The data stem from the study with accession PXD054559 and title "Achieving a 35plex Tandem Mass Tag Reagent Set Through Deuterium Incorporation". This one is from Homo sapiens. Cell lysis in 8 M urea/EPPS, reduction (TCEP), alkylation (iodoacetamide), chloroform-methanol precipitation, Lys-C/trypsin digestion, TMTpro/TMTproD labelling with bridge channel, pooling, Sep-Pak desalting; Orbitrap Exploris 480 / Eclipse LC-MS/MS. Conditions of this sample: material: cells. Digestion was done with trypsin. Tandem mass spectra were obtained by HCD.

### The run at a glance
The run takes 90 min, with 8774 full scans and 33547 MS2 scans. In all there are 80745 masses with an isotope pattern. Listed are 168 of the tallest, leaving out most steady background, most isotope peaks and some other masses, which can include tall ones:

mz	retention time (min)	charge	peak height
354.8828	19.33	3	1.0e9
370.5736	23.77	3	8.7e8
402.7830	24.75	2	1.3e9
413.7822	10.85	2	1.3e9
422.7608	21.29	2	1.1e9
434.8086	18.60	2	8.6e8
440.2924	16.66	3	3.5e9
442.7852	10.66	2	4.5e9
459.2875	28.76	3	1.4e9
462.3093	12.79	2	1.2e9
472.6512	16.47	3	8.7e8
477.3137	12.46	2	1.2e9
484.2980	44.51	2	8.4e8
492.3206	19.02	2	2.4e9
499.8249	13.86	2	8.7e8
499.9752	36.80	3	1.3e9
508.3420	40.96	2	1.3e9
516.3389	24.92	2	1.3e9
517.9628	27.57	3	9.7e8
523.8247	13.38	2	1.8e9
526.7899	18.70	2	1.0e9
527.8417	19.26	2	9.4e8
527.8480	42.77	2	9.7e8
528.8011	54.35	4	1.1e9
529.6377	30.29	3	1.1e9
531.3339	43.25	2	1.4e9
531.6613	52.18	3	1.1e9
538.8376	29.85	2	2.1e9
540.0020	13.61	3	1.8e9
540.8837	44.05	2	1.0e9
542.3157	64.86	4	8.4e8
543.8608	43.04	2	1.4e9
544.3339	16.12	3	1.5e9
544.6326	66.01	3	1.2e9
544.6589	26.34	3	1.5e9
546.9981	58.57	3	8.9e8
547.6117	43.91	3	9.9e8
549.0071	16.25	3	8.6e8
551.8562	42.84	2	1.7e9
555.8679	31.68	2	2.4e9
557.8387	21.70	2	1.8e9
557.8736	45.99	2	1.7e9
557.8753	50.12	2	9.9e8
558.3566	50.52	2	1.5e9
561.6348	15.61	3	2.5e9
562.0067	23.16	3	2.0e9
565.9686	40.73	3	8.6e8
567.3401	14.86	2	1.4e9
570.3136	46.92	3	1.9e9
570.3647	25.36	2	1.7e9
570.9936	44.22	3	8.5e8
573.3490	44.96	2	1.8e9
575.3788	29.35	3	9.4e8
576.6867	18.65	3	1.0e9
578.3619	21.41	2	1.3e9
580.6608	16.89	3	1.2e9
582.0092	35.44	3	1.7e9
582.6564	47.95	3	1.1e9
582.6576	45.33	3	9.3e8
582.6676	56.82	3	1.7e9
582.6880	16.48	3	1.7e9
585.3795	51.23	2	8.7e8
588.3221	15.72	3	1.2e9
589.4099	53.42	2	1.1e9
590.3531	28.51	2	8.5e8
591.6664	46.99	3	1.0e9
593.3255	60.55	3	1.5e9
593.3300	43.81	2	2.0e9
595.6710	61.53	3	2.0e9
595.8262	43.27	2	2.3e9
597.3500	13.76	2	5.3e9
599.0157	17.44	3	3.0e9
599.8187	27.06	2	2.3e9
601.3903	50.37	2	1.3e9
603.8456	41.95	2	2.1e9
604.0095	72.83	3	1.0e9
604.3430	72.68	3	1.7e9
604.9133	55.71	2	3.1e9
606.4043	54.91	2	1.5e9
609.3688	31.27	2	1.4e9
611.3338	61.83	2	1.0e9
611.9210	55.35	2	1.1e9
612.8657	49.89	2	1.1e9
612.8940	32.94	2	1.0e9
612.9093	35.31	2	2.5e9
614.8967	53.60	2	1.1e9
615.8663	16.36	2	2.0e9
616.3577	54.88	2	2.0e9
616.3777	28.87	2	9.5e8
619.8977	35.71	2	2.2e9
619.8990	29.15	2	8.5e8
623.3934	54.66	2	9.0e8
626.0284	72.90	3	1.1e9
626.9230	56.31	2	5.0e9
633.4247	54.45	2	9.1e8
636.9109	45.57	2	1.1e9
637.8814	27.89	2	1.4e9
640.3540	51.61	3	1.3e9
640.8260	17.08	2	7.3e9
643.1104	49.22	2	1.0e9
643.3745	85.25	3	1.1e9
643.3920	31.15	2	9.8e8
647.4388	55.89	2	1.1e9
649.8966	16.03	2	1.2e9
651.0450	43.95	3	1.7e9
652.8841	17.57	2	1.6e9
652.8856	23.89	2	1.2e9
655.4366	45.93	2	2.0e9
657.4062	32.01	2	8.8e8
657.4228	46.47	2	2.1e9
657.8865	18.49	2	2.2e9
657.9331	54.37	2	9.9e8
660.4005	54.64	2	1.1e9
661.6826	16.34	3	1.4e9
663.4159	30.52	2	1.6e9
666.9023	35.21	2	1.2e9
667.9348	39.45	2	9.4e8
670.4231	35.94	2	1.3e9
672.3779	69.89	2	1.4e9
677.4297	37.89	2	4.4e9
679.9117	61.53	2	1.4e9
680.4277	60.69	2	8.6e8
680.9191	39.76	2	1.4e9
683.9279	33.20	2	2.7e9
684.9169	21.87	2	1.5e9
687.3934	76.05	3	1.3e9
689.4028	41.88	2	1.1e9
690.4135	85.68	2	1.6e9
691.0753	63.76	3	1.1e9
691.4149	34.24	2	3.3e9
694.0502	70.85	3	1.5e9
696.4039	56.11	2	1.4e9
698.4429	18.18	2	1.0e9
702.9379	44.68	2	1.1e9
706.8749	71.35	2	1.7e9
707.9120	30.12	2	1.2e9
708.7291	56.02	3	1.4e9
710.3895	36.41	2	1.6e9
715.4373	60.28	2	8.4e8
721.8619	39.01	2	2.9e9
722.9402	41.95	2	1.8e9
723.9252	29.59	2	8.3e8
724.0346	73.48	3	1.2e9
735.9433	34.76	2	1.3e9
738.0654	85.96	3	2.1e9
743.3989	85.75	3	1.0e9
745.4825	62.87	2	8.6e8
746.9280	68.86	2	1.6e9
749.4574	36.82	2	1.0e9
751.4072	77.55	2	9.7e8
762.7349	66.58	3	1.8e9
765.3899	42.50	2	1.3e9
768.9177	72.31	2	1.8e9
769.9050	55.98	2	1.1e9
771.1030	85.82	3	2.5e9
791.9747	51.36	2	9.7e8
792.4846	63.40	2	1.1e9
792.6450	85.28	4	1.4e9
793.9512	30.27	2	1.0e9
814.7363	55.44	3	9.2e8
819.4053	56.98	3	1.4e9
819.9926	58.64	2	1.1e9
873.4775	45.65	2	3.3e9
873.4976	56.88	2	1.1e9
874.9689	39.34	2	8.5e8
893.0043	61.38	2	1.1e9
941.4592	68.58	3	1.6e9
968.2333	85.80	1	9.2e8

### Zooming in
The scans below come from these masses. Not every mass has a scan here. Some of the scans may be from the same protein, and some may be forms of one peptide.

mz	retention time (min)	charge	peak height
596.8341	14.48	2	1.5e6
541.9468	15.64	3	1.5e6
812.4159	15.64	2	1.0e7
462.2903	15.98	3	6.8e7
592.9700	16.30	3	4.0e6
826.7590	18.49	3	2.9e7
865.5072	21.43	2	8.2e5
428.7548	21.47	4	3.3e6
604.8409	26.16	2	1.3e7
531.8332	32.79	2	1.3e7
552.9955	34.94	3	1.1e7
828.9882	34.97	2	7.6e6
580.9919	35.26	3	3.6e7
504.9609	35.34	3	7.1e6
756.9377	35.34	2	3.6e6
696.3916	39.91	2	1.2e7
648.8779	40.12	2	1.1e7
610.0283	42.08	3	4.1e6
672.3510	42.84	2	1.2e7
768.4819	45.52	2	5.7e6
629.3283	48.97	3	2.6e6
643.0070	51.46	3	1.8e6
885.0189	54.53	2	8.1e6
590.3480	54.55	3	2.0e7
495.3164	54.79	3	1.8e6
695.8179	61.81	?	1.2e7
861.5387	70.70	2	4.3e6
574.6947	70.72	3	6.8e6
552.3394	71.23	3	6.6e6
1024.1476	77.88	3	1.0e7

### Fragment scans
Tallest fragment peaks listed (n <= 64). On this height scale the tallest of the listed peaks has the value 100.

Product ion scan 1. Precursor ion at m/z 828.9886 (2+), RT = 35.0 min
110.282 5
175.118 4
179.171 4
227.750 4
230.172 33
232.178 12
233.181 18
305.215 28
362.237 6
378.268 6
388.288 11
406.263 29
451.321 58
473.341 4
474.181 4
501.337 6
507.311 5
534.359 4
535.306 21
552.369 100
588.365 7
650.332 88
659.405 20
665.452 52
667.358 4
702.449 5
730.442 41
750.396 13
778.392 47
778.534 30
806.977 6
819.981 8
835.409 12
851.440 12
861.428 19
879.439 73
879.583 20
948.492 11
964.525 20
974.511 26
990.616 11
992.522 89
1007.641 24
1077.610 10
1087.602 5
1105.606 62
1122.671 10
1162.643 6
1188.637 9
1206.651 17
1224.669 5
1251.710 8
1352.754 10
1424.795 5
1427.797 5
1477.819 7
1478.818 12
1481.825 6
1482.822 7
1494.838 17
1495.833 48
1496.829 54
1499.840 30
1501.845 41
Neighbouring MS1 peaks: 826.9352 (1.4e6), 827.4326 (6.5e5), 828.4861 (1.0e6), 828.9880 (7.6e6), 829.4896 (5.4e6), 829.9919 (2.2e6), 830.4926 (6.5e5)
Likeliest peptide: (tmtpro)-TEDQTLITK(tmtpro)
Assignment confidence: 99%
Not ruled out: none close
Protein: Cleavage stimulation factor subunit 3 (CSTF3, Q12996)
Peak labels:
305.215  cleaved tag
378.268  a1
406.263  b1
451.321  y1
474.181  EDQT internal
507.311  a2
534.359  y2-H2O
535.306  b2
552.369  y2
650.332  b3
665.452  y3
750.396  a4
778.392  b4
778.534  y4
819.981  prec-H2O^2
851.440  a5
861.428  b5-H2O
879.439  b5
879.583  y5
964.525  a6
974.511  b6-H2O
990.616  y6-NH3
992.522  b6
1007.641  y6
1077.610  a7
1087.602  b7-H2O
1105.606  b7
1122.671  y7
1188.637  b8-H2O
1206.651  b8
1251.710  y8

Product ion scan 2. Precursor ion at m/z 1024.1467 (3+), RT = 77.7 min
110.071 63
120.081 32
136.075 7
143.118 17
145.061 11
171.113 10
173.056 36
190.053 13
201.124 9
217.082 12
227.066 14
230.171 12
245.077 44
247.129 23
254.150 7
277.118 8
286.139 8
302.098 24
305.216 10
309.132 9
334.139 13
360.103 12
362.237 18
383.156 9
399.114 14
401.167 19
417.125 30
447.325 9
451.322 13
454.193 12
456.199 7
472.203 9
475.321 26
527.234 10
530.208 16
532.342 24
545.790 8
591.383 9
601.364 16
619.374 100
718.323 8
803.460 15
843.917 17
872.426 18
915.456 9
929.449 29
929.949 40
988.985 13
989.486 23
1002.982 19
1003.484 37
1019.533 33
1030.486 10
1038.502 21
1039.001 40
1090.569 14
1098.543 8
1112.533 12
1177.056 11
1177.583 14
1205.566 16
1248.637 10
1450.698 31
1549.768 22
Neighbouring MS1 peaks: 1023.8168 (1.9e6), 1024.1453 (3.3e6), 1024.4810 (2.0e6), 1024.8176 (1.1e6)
Likeliest peptide: (tmtpro)-GIGSPSTDASASDVHGN(deam)FAFEGIGDEDL
Assignment confidence: 45%
Not ruled out: (tmtpro)-GIGSPSTDASASDVHGNFAFEGIGDEDL via the M+1 peak - 40%
A deamidated peptide is hard to tell from a heavier isotope of the unmodified one.
Protein: Sorting nexin-17 (SNX17, Q15036)
Peak labels under the best match:
110.071  H immonium
120.081  F immonium
143.118  IG-CO internal
145.061  GS internal
171.113  IG internal
173.056  GN(deam) internal
217.082  TD internal
227.066  DE-H2O internal
245.077  DE internal
247.129  y2
277.118  FE internal
286.139  PST internal
302.098  GDE internal
305.216  cleaved tag
334.139  N(deam)FA internal
360.103  DED internal
362.237  b1
401.167  PSTD internal
417.125  GDED internal
447.325  a2
472.203  PSTDA internal
475.321  b2
530.208  y5-H2O
532.342  b3
591.383  a4
601.364  b4-H2O
619.374  b4
718.323  y7
803.460  b6
843.917  b15^2
872.426  b16^2
929.949  b17^2
1003.484  b18^2
1019.533  b8
1030.486  b19-NH3^2
1039.001  b19^2
1090.569  b9
1112.533  b20^2
1177.056  b21^2
1205.566  b22^2
1248.637  b11
1450.698  b13
1549.768  b14

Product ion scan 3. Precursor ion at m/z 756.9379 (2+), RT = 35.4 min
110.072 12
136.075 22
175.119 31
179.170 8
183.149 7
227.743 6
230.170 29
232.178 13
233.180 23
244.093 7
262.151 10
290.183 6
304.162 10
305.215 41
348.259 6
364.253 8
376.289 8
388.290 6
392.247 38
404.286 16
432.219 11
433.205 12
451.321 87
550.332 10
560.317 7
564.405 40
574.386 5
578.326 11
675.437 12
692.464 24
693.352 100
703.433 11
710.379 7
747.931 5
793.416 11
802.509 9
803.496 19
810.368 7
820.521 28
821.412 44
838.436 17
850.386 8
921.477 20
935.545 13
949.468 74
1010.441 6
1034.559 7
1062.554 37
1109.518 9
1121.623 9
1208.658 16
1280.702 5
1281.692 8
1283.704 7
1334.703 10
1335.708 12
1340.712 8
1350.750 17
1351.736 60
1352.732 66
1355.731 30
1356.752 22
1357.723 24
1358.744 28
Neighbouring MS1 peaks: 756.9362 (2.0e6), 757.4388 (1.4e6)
Likeliest peptide: (tmtpro)-SWDQQIK(tmtpro)
Assignment confidence: 99%
Not ruled out: none close
Protein: Histone RNA hairpin-binding protein (SLBP, Q14493)
Peak labels:
244.093  DQ internal
305.215  cleaved tag
364.253  a1
392.247  b1
451.321  y1
550.332  a2
560.317  b2-H2O
564.405  y2
578.326  b2
675.437  y3-NH3
692.464  y3
693.352  b3
747.931  prec-H2O^2
793.416  a4
802.509  y4-H2O
803.496  y4-NH3
820.521  y4
821.412  b4
921.477  a5
935.545  y5
949.468  b5
1034.559  a6
1062.554  b6
1121.623  y6

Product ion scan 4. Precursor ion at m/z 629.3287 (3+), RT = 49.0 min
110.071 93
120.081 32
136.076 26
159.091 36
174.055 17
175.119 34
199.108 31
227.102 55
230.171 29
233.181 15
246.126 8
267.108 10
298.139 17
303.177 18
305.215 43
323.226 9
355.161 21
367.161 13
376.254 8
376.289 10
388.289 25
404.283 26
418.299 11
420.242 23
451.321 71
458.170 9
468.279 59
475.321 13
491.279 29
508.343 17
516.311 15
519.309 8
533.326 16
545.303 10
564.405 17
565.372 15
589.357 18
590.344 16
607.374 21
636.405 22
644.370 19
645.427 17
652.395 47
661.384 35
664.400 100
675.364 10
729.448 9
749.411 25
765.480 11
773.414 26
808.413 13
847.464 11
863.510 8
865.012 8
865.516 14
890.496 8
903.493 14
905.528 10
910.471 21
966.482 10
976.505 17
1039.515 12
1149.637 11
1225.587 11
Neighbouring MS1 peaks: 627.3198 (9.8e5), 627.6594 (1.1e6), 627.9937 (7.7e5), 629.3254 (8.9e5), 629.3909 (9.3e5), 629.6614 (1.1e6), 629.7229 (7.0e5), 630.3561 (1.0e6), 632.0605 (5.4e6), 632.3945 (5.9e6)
Likeliest peptide: (tmtpro)-DLQWEHEVLEQR
Assignment confidence: 99%
Not ruled out: none close
Protein: Dynein regulatory complex subunit 4 (GAS8, O95995)
Peak labels:
110.071  H immonium
159.091  W immonium
175.119  y1
303.177  y2
305.215  cleaved tag
420.242  b1
533.326  b2
545.303  y4
644.370  y5
661.384  b3
773.414  y6
847.464  b4
910.471  y7
976.505  b5
1039.515  y8
1225.587  y9

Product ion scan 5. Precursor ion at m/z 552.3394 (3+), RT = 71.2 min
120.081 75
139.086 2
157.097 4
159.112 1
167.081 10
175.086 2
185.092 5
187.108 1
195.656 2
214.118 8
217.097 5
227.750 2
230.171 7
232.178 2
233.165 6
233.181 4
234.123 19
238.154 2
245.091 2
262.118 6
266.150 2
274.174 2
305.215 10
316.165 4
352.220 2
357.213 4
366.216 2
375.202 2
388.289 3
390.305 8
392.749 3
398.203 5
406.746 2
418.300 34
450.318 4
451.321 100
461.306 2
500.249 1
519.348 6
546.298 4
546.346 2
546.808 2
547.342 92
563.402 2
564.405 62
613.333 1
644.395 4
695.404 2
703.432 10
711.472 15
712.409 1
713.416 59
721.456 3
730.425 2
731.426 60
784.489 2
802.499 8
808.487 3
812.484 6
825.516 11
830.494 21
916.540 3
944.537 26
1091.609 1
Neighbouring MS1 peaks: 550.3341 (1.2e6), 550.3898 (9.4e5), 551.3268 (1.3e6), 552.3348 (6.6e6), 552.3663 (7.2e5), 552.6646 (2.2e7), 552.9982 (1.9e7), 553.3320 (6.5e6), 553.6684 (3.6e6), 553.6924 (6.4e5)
Likeliest peptide: (tmtpro)-IEPSVNFLK(tmtpro)
Assignment confidence: 99%
Not ruled out: none close
Protein: Vesicular integral-membrane protein VIP36 (LMAN2, Q12907)
Peak labels:
120.081  F immonium
157.097  PS-CO internal
159.112  SV-CO internal
167.081  PS-H2O internal
185.092  PS internal
187.108  SV internal
214.118  VN internal
234.123  NF-CO internal
262.118  NF internal
305.215  cleaved tag
375.202  NFL internal
390.305  a1
398.203  PSVN internal
418.300  b1
451.321  y1
519.348  a2
547.342  b2
564.405  y2
644.395  b3
703.432  a4
711.472  y3
713.416  b4-H2O
731.426  b4
802.499  a5
808.487  y4-NH3
812.484  b5-H2O
825.516  y4
830.494  b5
916.540  a6
944.537  b6
1091.609  b7

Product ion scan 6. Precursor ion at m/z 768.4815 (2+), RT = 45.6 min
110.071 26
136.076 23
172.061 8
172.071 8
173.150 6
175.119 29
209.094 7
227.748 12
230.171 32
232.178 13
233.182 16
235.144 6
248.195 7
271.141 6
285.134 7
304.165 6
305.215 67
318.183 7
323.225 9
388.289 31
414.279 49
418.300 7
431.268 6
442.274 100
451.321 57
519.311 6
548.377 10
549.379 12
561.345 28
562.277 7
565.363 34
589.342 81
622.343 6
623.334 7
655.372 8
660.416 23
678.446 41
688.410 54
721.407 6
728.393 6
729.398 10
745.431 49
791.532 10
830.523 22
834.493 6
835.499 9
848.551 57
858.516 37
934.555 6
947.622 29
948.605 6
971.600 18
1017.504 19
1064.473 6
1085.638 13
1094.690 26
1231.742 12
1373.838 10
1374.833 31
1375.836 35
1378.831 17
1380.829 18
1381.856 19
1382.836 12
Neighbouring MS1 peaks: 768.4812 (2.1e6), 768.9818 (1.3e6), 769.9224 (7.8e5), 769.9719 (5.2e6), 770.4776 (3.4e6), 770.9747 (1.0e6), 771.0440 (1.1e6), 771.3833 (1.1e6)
Likeliest peptide: (tmtpro)-HFVGILNK(tmtpro)
Assignment confidence: 99%
Not ruled out: none close
Protein: DNA-directed RNA polymerase I subunit RPA49 (POLR1E, Q9GZS1)
Peak labels:
110.071  H immonium
304.165  FVG internal
305.215  cleaved tag
414.279  a1
442.274  b1
451.321  y1
561.345  a2
565.363  y2
589.342  b2
660.416  a3
678.446  y3
688.410  b3
745.431  b4
791.532  y4
830.523  a5
848.551  y5
858.516  b5
947.622  y6
971.600  b6
1085.638  b7
1094.690  y7

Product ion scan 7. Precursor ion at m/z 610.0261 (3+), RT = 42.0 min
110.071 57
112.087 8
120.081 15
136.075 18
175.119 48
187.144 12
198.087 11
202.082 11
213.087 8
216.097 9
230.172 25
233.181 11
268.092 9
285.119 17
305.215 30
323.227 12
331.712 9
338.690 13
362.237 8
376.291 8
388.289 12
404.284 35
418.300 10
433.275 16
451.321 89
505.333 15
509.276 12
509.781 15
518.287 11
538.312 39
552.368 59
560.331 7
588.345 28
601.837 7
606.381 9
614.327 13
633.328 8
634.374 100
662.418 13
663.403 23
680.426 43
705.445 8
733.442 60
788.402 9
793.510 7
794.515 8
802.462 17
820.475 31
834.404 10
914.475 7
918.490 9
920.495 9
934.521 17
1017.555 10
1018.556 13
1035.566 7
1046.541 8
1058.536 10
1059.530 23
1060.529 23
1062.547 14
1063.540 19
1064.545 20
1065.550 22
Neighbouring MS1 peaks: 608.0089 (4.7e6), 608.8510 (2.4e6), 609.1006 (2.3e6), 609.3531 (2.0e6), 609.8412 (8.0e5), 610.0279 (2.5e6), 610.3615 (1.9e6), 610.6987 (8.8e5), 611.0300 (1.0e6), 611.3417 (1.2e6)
Likeliest peptide: (tmtpro)-VTEVSNTLQTK(tmtpro)
Assignment confidence: 99%
Not ruled out: none close
Protein: EMILIN-3 (EMILIN3, Q9NT22)
Peak labels:
198.087  NT-H2O internal
202.082  SN internal
216.097  NT internal
305.215  cleaved tag
331.712  y3-H2O^2
376.291  a1
404.284  b1
451.321  y1
505.333  b2
552.368  y2
606.381  a3
634.374  b3
662.418  y3-H2O
663.403  y3-NH3
680.426  y3
705.445  a4
733.442  b4
793.510  y4
802.462  b5-H2O
820.475  b5
934.521  b6
1017.555  b7-H2O
1035.566  b7

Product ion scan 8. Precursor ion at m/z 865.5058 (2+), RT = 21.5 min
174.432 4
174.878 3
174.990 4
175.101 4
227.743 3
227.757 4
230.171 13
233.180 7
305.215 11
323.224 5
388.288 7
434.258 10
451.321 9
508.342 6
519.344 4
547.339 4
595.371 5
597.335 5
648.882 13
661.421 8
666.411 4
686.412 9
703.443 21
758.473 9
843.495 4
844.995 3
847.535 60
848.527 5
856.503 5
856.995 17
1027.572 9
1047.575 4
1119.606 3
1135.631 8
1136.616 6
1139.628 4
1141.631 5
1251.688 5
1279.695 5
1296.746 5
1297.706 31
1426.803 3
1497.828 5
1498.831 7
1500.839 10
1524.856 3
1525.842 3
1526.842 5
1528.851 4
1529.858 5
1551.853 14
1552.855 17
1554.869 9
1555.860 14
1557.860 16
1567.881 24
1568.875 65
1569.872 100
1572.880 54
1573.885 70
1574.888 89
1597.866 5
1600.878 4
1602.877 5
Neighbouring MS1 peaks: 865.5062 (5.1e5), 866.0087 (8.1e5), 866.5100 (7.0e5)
Likeliest peptide: (tmtpro)-EIRPTYAGSK(tmtpro)
Assignment confidence: 98%
Not ruled out: none close
Protein: Cyclin-dependent kinase 2-associated protein 1 (CDK2AP1, O14519) (or a close relative)
Peak labels:
305.215  cleaved tag
434.258  b1
451.321  y1
519.344  a2
547.339  b2
595.371  y3
648.882  y9^2
666.411  y4
686.412  b3-NH3
703.443  b3
856.503  prec-H2O^2
856.995  prec-NH3^2
1027.572  y7
1047.575  b6-NH3
1135.631  b7
1279.695  b9
1296.746  y9

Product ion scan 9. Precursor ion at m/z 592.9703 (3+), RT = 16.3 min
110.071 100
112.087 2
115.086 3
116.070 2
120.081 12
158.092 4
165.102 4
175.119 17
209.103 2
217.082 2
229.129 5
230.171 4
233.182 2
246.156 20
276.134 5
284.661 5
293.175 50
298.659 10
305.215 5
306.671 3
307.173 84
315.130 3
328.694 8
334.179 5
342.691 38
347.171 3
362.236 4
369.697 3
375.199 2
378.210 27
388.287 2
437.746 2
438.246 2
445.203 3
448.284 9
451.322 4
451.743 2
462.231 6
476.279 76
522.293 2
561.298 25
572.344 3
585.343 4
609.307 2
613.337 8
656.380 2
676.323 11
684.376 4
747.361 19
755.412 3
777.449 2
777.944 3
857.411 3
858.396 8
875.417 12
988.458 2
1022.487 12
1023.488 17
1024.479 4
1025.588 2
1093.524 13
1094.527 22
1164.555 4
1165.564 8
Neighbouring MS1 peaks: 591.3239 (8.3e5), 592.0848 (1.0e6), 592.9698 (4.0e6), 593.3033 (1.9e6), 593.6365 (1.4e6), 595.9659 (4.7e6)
Likeliest peptide: (tmtpro)-GNHAAFQADVSEAR
Assignment confidence: 99%
Not ruled out: none close
Protein: (3R)-3-hydroxyacyl-CoA dehydrogenase (HSD17B8, Q92506)
Peak labels:
110.071  H immonium
112.087  R-NH3 immonium
120.081  F immonium
158.092  y1-NH3
175.119  y1
209.103  HA internal
217.082  SE internal
229.129  y2-NH3
246.156  y2
276.134  FQ internal
298.659  b3-NH3^2
305.215  cleaved tag
307.173  b3^2
315.130  QAD internal
334.179  b4-NH3^2
342.691  b4^2
347.171  AFQ internal
362.236  b1
369.697  b5-NH3^2
375.199  y3
378.210  b5^2
445.203  y4-NH3
448.284  a2
451.743  b6^2
462.231  y4
476.279  b2
561.298  y5
585.343  a3
613.337  b3
656.380  a4
676.323  y6
684.376  b4
747.361  y7
755.412  b5
857.411  y8-H2O
858.396  y8-NH3
875.417  y8
1022.487  y9
1093.524  y10
1164.555  y11

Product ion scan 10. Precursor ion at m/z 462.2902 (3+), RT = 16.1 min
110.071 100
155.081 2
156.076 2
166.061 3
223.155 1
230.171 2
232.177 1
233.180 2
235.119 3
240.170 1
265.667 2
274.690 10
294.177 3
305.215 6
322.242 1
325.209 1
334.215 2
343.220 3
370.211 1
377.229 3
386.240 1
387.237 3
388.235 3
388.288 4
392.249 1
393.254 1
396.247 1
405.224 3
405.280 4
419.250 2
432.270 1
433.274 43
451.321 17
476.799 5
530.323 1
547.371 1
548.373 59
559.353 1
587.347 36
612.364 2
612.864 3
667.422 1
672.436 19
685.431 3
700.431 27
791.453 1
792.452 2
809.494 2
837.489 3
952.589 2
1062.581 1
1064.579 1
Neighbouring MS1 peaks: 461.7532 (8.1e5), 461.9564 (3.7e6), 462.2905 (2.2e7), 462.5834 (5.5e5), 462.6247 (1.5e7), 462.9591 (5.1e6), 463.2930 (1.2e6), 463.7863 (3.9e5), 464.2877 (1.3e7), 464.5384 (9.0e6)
Likeliest peptide: (tmtpro)-QPGIHPK(tmtpro)
Assignment confidence: 99%
Not ruled out: none close
Protein: Histone RNA hairpin-binding protein (SLBP, Q14493)
Peak labels:
110.071  H immonium
155.081  PG internal
235.119  HP internal
274.690  y2^2
305.215  cleaved tag
343.220  y3^2
405.224  PGIH internal
405.280  a1
419.250  b5^2
433.274  b1
451.321  y1
476.799  y6^2
530.323  b2
548.373  y2
559.353  a3
587.347  b3
667.422  y3-H2O
672.436  a4
685.431  y3
700.431  b4
809.494  a5
837.489  b5
952.589  y6

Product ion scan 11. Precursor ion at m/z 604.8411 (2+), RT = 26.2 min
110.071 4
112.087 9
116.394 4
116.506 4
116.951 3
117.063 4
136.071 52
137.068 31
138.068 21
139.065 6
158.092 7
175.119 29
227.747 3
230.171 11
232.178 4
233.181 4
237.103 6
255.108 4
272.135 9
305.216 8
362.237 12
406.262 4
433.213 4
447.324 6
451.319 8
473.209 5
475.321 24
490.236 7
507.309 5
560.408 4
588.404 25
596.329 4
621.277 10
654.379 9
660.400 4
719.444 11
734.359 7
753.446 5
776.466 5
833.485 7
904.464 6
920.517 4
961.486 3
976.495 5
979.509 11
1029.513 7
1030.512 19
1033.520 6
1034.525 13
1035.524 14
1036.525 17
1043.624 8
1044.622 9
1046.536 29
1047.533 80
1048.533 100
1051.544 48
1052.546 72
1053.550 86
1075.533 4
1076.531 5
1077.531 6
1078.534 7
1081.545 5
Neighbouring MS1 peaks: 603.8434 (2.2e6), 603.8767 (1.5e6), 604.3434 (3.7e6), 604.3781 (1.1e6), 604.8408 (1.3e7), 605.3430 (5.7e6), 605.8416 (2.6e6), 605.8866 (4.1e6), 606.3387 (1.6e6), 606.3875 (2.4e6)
Likeliest peptide: (tmtpro)-GLIMGGSNR
Assignment confidence: 99%
Not ruled out: none close
Protein: ATP-dependent RNA helicase DDX18 (DDX18, Q9NVP1)
Peak labels:
112.087  R-NH3 immonium
158.092  y1-NH3
175.119  y1
272.135  y2-NH3
305.216  cleaved tag
362.237  b1
433.213  y4
447.324  a2
473.209  y5-NH3
475.321  b2
490.236  y5
560.408  a3
588.404  b3
596.329  prec-NH3^2
621.277  y6
719.444  b4
734.359  y7
776.466  b5
833.485  b6
920.517  b7

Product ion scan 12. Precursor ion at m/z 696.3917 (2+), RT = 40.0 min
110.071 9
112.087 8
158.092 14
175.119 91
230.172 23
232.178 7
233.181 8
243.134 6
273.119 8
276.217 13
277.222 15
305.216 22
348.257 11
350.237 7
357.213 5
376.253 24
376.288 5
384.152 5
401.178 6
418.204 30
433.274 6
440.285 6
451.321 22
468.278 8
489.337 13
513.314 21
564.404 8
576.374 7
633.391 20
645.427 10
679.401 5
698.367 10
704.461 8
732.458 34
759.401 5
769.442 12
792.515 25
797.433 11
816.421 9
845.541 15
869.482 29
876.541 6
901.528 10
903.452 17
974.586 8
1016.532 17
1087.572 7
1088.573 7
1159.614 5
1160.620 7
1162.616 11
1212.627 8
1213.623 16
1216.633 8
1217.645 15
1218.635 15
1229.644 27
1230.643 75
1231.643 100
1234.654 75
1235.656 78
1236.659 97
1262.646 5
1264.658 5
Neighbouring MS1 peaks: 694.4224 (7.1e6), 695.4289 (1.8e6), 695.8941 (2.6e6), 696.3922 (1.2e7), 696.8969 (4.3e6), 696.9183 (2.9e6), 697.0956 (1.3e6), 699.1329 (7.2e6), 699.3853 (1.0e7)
Likeliest peptide: (tmtpro)-ALSGVLEQDR
Assignment confidence: 99%
Not ruled out: none close
Protein: HBS1-like protein (HBS1L, Q9Y450)
Peak labels:
112.087  R-NH3 immonium
158.092  y1-NH3
175.119  y1
273.119  y2-NH3
305.216  cleaved tag
348.257  a1
357.213  LSGV internal
376.253  b1
401.178  y3-NH3
418.204  y3
489.337  b2
576.374  b3
633.391  b4
704.461  a5
732.458  b5
759.401  y6
816.421  y7
845.541  b6
903.452  y8
974.586  b7
1016.532  y9

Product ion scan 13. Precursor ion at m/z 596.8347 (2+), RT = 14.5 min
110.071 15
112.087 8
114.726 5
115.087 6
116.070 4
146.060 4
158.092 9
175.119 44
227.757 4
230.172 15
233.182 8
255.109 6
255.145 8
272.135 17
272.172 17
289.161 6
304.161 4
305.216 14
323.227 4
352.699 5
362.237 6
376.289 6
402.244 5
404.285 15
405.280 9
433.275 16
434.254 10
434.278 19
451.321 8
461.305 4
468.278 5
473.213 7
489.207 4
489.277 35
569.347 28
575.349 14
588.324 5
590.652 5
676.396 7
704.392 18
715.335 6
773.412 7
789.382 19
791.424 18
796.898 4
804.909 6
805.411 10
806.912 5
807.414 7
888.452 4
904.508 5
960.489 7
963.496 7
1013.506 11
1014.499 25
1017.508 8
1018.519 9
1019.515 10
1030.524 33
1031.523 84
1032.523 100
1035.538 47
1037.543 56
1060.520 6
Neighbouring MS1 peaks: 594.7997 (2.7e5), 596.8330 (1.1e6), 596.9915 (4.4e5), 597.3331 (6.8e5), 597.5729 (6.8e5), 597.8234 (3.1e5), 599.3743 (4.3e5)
Likeliest peptide: (tmtpro)-VGNESLNR
Assignment confidence: 99%
Not ruled out: none close
Protein: DNA-directed RNA polymerase I subunit RPA49 (POLR1E, Q9GZS1)
Peak labels:
112.087  R-NH3 immonium
158.092  y1-NH3
175.119  y1
272.135  y2-NH3
289.161  y2
305.216  cleaved tag
376.289  a1
402.244  y3
404.285  b1
461.305  b2
489.277  y4
575.349  b3
588.324  prec-NH3^2
676.396  a4
704.392  b4
715.335  y6-NH3
773.412  b5-H2O
789.382  y7
791.424  b5
904.508  b6

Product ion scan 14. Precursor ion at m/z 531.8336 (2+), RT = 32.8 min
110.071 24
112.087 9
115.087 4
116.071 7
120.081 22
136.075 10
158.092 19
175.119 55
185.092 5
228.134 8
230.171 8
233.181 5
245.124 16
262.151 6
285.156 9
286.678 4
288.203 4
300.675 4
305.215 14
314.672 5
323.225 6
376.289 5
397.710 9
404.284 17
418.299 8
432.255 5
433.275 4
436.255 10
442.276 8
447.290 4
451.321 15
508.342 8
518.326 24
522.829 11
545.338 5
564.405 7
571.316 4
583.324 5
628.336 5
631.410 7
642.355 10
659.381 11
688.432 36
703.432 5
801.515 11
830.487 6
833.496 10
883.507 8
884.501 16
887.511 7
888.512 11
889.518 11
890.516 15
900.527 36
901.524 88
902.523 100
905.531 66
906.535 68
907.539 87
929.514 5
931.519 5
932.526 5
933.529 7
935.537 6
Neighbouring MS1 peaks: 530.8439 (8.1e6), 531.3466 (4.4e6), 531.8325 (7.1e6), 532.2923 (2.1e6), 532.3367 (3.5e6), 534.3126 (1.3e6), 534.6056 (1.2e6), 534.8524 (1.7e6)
Likeliest peptide: (tmtpro)-VNLGLSR
Assignment confidence: 99%
Not ruled out: none close
Protein: Transmembrane protein 141 (TMEM141, Q96I45)
Peak labels:
112.087  R-NH3 immonium
158.092  y1-NH3
175.119  y1
245.124  y2-NH3
262.151  y2
285.156  NLG internal
305.215  cleaved tag
376.289  a1
404.284  b1
432.255  y4
518.326  b2
522.829  prec-H2O^2
545.338  y5
631.410  b3
642.355  y6-NH3
659.381  y6
688.432  b4
801.515  b5

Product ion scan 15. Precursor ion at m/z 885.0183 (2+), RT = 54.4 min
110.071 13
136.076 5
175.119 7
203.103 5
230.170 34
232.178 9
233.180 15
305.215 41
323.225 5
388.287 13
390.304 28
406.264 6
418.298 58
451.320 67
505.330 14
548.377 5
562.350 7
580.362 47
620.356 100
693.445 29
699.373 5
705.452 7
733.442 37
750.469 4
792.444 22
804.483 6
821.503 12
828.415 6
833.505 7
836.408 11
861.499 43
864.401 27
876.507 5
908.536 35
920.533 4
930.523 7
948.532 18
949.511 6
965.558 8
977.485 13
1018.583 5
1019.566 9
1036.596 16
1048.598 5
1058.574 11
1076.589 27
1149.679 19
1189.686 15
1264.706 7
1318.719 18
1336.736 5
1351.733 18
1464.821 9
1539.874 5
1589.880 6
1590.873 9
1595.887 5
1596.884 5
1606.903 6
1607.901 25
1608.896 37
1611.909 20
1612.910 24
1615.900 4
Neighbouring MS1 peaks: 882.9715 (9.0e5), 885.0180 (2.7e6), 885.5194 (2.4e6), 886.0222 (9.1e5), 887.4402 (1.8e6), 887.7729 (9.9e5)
Likeliest peptide: (tmtpro)-ISDIQSQLEK(tmtpro)
Assignment confidence: 99%
Not ruled out: none close
Protein: ATP-dependent RNA helicase DDX18 (DDX18, Q9NVP1)
Peak labels:
305.215  cleaved tag
390.304  a1
418.298  b1
451.320  y1
505.330  b2
562.350  y2-H2O
580.362  y2
620.356  b3
693.445  y3
733.442  b4
804.483  y4-NH3
821.503  y4
833.505  a5
861.499  b5
876.507  prec-NH3^2
908.536  y5
920.533  a6
930.523  b6-H2O
948.532  b6
1018.583  y6-H2O
1019.566  y6-NH3
1036.596  y6
1048.598  a7
1058.574  b7-H2O
1076.589  b7
1149.679  y7
1264.706  y8
1318.719  b9
1351.733  y9

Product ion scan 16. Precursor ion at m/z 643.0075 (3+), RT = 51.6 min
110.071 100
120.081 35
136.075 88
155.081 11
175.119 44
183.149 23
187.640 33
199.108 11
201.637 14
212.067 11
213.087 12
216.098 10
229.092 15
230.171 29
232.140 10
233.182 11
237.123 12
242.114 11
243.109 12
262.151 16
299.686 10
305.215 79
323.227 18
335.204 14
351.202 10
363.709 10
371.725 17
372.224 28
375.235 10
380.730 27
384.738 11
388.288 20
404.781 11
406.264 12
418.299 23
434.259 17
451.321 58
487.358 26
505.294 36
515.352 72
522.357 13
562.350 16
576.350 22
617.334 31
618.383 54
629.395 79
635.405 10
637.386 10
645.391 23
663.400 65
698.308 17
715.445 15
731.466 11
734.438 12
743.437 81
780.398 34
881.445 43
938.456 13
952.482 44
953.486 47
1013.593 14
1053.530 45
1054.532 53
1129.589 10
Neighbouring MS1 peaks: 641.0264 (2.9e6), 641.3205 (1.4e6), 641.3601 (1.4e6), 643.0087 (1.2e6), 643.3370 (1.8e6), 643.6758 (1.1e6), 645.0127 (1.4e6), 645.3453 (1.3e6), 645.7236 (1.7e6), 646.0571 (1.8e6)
Likeliest peptide: (tmtpro)-PINNMTATYNQLSR
Assignment confidence: 99%
Not ruled out: none close
Protein: TRAF-type zinc finger domain-containing protein 1 (TRAFD1, O14545)
Peak labels:
136.075  Y immonium
175.119  y1
262.151  y2
305.215  cleaved tag
375.235  y3
487.358  a2
515.352  b2
617.334  y5
629.395  b3
715.445  a4
743.437  b4
780.398  y6
881.445  y7
952.482  y8
953.486  y8 13C
1053.530  y9
1054.532  y9 13C
1129.589  b8-H2O

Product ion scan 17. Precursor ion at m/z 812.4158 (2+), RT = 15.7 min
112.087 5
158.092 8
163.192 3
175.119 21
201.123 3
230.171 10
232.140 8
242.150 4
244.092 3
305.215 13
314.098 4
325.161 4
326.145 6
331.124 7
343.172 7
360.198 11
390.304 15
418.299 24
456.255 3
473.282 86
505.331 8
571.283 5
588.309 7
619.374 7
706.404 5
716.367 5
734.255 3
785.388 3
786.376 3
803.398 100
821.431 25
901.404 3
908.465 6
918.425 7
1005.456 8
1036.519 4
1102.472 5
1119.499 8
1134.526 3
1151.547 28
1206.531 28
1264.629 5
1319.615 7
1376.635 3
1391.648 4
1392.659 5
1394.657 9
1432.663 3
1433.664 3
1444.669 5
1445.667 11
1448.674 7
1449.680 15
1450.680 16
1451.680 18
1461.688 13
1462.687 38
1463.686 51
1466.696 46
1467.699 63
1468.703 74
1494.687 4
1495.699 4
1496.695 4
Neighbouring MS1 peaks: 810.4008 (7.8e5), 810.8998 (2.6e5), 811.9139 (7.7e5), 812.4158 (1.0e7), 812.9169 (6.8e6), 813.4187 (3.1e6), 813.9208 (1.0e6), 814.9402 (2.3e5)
Likeliest peptide: (tmtpro)-LSNSDSQDIQGR
Assignment confidence: 99%
Not ruled out: none close
Protein: TRAF-type zinc finger domain-containing protein 1 (TRAFD1, O14545)
Peak labels:
112.087  R-NH3 immonium
158.092  y1-NH3
175.119  y1
232.140  y2
242.150  IQ internal
244.092  QD internal
305.215  cleaved tag
331.124  DSQ internal
343.172  y3-NH3
360.198  y3
390.304  a1
418.299  b1
456.255  y4-NH3
473.282  y4
505.331  b2
571.283  y5-NH3
588.309  y5
619.374  b3
706.404  b4
716.367  y6
785.388  y7-H2O
786.376  y7-NH3
803.398  y7
821.431  b5
901.404  y8-NH3
908.465  b6
918.425  y8
1005.456  y9
1036.519  b7
1102.472  y10-NH3
1119.499  y10
1134.526  b8-NH3
1151.547  b8
1206.531  y11
1264.629  b9

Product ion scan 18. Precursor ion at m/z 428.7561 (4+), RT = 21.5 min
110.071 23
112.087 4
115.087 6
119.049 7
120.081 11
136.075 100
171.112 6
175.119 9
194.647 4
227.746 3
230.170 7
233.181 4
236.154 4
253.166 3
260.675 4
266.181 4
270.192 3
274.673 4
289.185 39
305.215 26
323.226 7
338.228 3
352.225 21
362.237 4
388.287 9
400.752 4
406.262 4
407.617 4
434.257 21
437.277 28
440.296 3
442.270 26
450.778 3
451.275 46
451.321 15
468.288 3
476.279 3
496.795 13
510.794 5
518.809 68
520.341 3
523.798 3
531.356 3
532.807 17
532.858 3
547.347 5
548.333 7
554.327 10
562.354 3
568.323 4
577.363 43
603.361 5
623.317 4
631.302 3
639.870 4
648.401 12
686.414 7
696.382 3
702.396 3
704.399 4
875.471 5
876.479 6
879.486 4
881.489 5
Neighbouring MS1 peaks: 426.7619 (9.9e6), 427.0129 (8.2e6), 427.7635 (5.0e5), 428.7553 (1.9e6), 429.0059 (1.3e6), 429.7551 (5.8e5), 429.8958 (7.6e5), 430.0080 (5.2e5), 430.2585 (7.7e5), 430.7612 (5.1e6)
Compared with scan 8, this peptide measures about 18.00 Da lighter. Shared peaks include scan 8's b1, b2 and y1. Moved by the same mass: scan 8's y3 to 577.363, y4 to 648.401.
Likeliest peptide: (tmtpro)-EIRPTYAGS(-h2o)K(tmtpro)
Assignment confidence: 90%
Not ruled out: none close
Protein: Cyclin-dependent kinase 2-associated protein 1 (CDK2AP1, O14519) (or a close relative)
Peak labels:
112.087  R-NH3 immonium
136.075  Y immonium
260.675  y2^2
270.192  IR internal
289.185  y3^2
305.215  cleaved tag
352.225  b3^2
400.752  b4^2
406.262  a1
434.257  b1
442.270  b5-H2O^2
451.275  b5^2
451.321  y1
520.341  y2
523.798  b6-H2O^2
532.807  b6^2
547.347  b2
568.323  b7^2
577.363  y3
648.401  y4
686.414  b3-NH3

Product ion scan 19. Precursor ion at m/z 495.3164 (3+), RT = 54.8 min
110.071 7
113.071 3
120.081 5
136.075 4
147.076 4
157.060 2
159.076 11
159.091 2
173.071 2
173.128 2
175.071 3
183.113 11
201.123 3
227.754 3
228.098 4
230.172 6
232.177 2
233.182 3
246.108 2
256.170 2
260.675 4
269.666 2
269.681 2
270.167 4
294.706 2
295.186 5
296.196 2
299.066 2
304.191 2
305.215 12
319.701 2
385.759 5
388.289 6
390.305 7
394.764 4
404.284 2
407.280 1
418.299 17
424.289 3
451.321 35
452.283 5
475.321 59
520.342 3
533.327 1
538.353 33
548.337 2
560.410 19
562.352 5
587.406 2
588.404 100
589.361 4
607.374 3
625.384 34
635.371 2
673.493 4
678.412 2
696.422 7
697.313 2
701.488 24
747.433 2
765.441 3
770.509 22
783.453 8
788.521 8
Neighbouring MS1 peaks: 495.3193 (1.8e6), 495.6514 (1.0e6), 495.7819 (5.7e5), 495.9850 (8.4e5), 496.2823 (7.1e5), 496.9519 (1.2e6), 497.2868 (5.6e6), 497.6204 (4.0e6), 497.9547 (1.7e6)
Likeliest peptide: (tmtpro)-IGLLSASSK(tmtpro)
Assignment confidence: 99%
Not ruled out: none close
Protein: N-acetyltransferase ESCO2 (ESCO2, Q56NI9)
Peak labels:
147.076  SS-CO internal
157.060  SS-H2O internal
159.076  SA internal
173.128  LS-CO internal
175.071  SS internal
183.113  LS-H2O internal
201.123  LS internal
228.098  SAS-H2O internal
246.108  SAS internal
260.675  y2-H2O^2
269.681  y2^2
304.191  y3-H2O^2
305.215  cleaved tag
390.305  a1
418.299  b1
451.321  y1
475.321  b2
520.342  y2-H2O
538.353  y2
560.410  a3
588.404  b3
607.374  y3-H2O
625.384  y3
673.493  a4
678.412  y4-H2O
696.422  y4
701.488  b4
765.441  y5-H2O
770.509  b5-H2O
783.453  y5
788.521  b5

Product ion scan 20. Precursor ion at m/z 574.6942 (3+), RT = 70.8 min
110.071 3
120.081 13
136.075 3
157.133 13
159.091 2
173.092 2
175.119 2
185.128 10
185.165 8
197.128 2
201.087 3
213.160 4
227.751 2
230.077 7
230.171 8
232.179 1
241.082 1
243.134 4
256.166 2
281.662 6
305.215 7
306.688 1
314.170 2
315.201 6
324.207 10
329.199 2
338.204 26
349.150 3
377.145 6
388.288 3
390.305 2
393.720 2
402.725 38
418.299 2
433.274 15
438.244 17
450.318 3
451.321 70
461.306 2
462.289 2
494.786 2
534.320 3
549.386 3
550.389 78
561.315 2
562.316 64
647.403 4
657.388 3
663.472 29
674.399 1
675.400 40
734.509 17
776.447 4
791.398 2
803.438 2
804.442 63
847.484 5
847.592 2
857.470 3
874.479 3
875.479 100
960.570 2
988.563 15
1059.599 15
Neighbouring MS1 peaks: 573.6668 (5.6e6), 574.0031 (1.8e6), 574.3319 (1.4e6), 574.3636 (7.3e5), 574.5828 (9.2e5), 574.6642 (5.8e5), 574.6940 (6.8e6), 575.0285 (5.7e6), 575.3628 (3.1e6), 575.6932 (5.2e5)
Likeliest peptide: (tmtpro)-QEIEALAIVK(tmtpro)
Assignment confidence: 99%
Not ruled out: none close
Protein: Isoform 3 of Kinesin-like protein KIF1B (KIF1B, O60333-3)
Peak labels:
157.133  AL-CO internal
173.092  EA-CO internal
185.128  AL internal
185.165  IV-CO internal
201.087  EA internal
213.160  IV internal
243.134  EI internal
256.166  ALA internal
305.215  cleaved tag
314.170  IEA internal
433.274  b1
451.321  y1
534.320  a2
550.389  y2
562.316  b2
647.403  a3
657.388  b3-H2O
663.472  y3
675.400  b3
734.509  y4
776.447  a4
804.442  b4
847.484  a5
847.592  y5
857.470  b5-H2O
875.479  b5
960.570  a6
988.563  b6
1059.599  b7

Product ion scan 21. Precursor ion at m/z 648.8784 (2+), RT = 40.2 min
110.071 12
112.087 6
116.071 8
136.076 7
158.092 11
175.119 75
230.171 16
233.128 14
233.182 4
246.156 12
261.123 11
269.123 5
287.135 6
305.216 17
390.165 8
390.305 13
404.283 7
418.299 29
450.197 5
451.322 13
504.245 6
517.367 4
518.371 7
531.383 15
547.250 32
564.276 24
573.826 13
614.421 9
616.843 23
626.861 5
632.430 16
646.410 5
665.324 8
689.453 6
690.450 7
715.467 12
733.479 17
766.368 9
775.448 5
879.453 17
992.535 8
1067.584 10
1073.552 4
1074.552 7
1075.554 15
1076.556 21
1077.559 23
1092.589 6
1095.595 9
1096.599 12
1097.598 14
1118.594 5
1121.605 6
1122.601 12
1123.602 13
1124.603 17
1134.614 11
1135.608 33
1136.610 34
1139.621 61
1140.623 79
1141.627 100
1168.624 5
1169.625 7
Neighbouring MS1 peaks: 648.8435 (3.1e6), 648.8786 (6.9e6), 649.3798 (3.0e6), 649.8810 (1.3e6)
Likeliest peptide: (tmtpro)-LLTTPYER
Assignment confidence: 98%
Not ruled out: none close
Protein: Decapping and exoribonuclease protein (DXO, O77932)
Peak labels:
112.087  R-NH3 immonium
136.076  Y immonium
158.092  y1-NH3
175.119  y1
287.135  y2-NH3
305.216  cleaved tag
390.165  PYE internal
390.305  a1
418.299  b1
450.197  y3-NH3
531.383  b2
547.250  y4-NH3
564.276  y4
614.421  b3-H2O
632.430  b3
665.324  y5
715.467  b4-H2O
733.479  b4
766.368  y6
879.453  y7

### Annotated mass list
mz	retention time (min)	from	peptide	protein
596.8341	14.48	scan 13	(tmtpro)-VGNESLNR	POLR1E
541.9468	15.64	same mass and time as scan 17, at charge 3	(tmtpro)-LSNSDSQDIQGR	TRAFD1
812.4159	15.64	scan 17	(tmtpro)-LSNSDSQDIQGR	TRAFD1
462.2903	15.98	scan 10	(tmtpro)-QPGIHPK(tmtpro)	SLBP
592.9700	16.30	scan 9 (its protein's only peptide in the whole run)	(tmtpro)-GNHAAFQADVSEAR	HSD17B8 (rests on one peptide)
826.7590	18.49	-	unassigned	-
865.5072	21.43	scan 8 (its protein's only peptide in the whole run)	(tmtpro)-EIRPTYAGSK(tmtpro)	CDK2AP1 (or a close relative) (rests on one peptide)
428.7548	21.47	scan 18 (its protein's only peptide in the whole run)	(tmtpro)-EIRPTYAGS(-h2o)K(tmtpro)	CDK2AP1 (or a close relative) (rests on one peptide)
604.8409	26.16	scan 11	(tmtpro)-GLIMGGSNR	DDX18
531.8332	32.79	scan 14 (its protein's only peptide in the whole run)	(tmtpro)-VNLGLSR	TMEM141 (rests on one peptide)
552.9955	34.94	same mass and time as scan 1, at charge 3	(tmtpro)-TEDQTLITK(tmtpro)	CSTF3
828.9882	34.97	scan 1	(tmtpro)-TEDQTLITK(tmtpro)	CSTF3
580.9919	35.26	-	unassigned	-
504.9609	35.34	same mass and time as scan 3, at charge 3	(tmtpro)-SWDQQIK(tmtpro)	SLBP
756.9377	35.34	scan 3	(tmtpro)-SWDQQIK(tmtpro)	SLBP
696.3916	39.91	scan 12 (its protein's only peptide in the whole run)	(tmtpro)-ALSGVLEQDR	HBS1L (rests on one peptide)
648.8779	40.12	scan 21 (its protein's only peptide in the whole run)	(tmtpro)-LLTTPYER	DXO (rests on one peptide)
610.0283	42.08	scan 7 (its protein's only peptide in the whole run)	(tmtpro)-VTEVSNTLQTK(tmtpro)	EMILIN3 (rests on one peptide)
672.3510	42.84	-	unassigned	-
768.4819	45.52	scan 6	(tmtpro)-HFVGILNK(tmtpro)	POLR1E
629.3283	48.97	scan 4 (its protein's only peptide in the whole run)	(tmtpro)-DLQWEHEVLEQR	GAS8 (rests on one peptide)
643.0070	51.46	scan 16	(tmtpro)-PINNMTATYNQLSR	TRAFD1
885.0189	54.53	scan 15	(tmtpro)-ISDIQSQLEK(tmtpro)	DDX18
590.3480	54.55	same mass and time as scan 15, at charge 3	(tmtpro)-ISDIQSQLEK(tmtpro)	DDX18
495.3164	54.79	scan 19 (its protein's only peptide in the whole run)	(tmtpro)-IGLLSASSK(tmtpro)	ESCO2 (rests on one peptide)
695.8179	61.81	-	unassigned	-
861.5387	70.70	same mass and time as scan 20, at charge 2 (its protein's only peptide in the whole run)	(tmtpro)-QEIEALAIVK(tmtpro)	KIF1B (rests on one peptide)
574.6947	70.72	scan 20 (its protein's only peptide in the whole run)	(tmtpro)-QEIEALAIVK(tmtpro)	KIF1B (rests on one peptide)
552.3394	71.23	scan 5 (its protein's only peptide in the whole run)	(tmtpro)-IEPSVNFLK(tmtpro)	LMAN2 (rests on one peptide)
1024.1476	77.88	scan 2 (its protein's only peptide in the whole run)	(tmtpro)-GIGSPSTDASASDVHGN(deam)FAFEGIGDEDL (uncertain)	SNX17 (rests on one peptide)

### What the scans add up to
- Scans 3 and 10: 2 peptides of Histone RNA hairpin-binding protein (SLBP, Q14493). These scans cover residues 164-170 and 182-188 of its 270 residues.
- Scans 6 and 13: 2 peptides of DNA-directed RNA polymerase I subunit RPA49 (POLR1E, Q9GZS1). These scans cover residues 87-94 and 159-166 of its 419 residues.
- Scans 11 and 15: 2 peptides of ATP-dependent RNA helicase DDX18 (DDX18, Q9NVP1). These scans cover residues 283-291 and 558-567 of its 670 residues.
- Scans 16 and 17: 2 peptides of TRAF-type zinc finger domain-containing protein 1 (TRAFD1, O14545). These scans cover residues 454-467 and 486-497 of its 582 residues.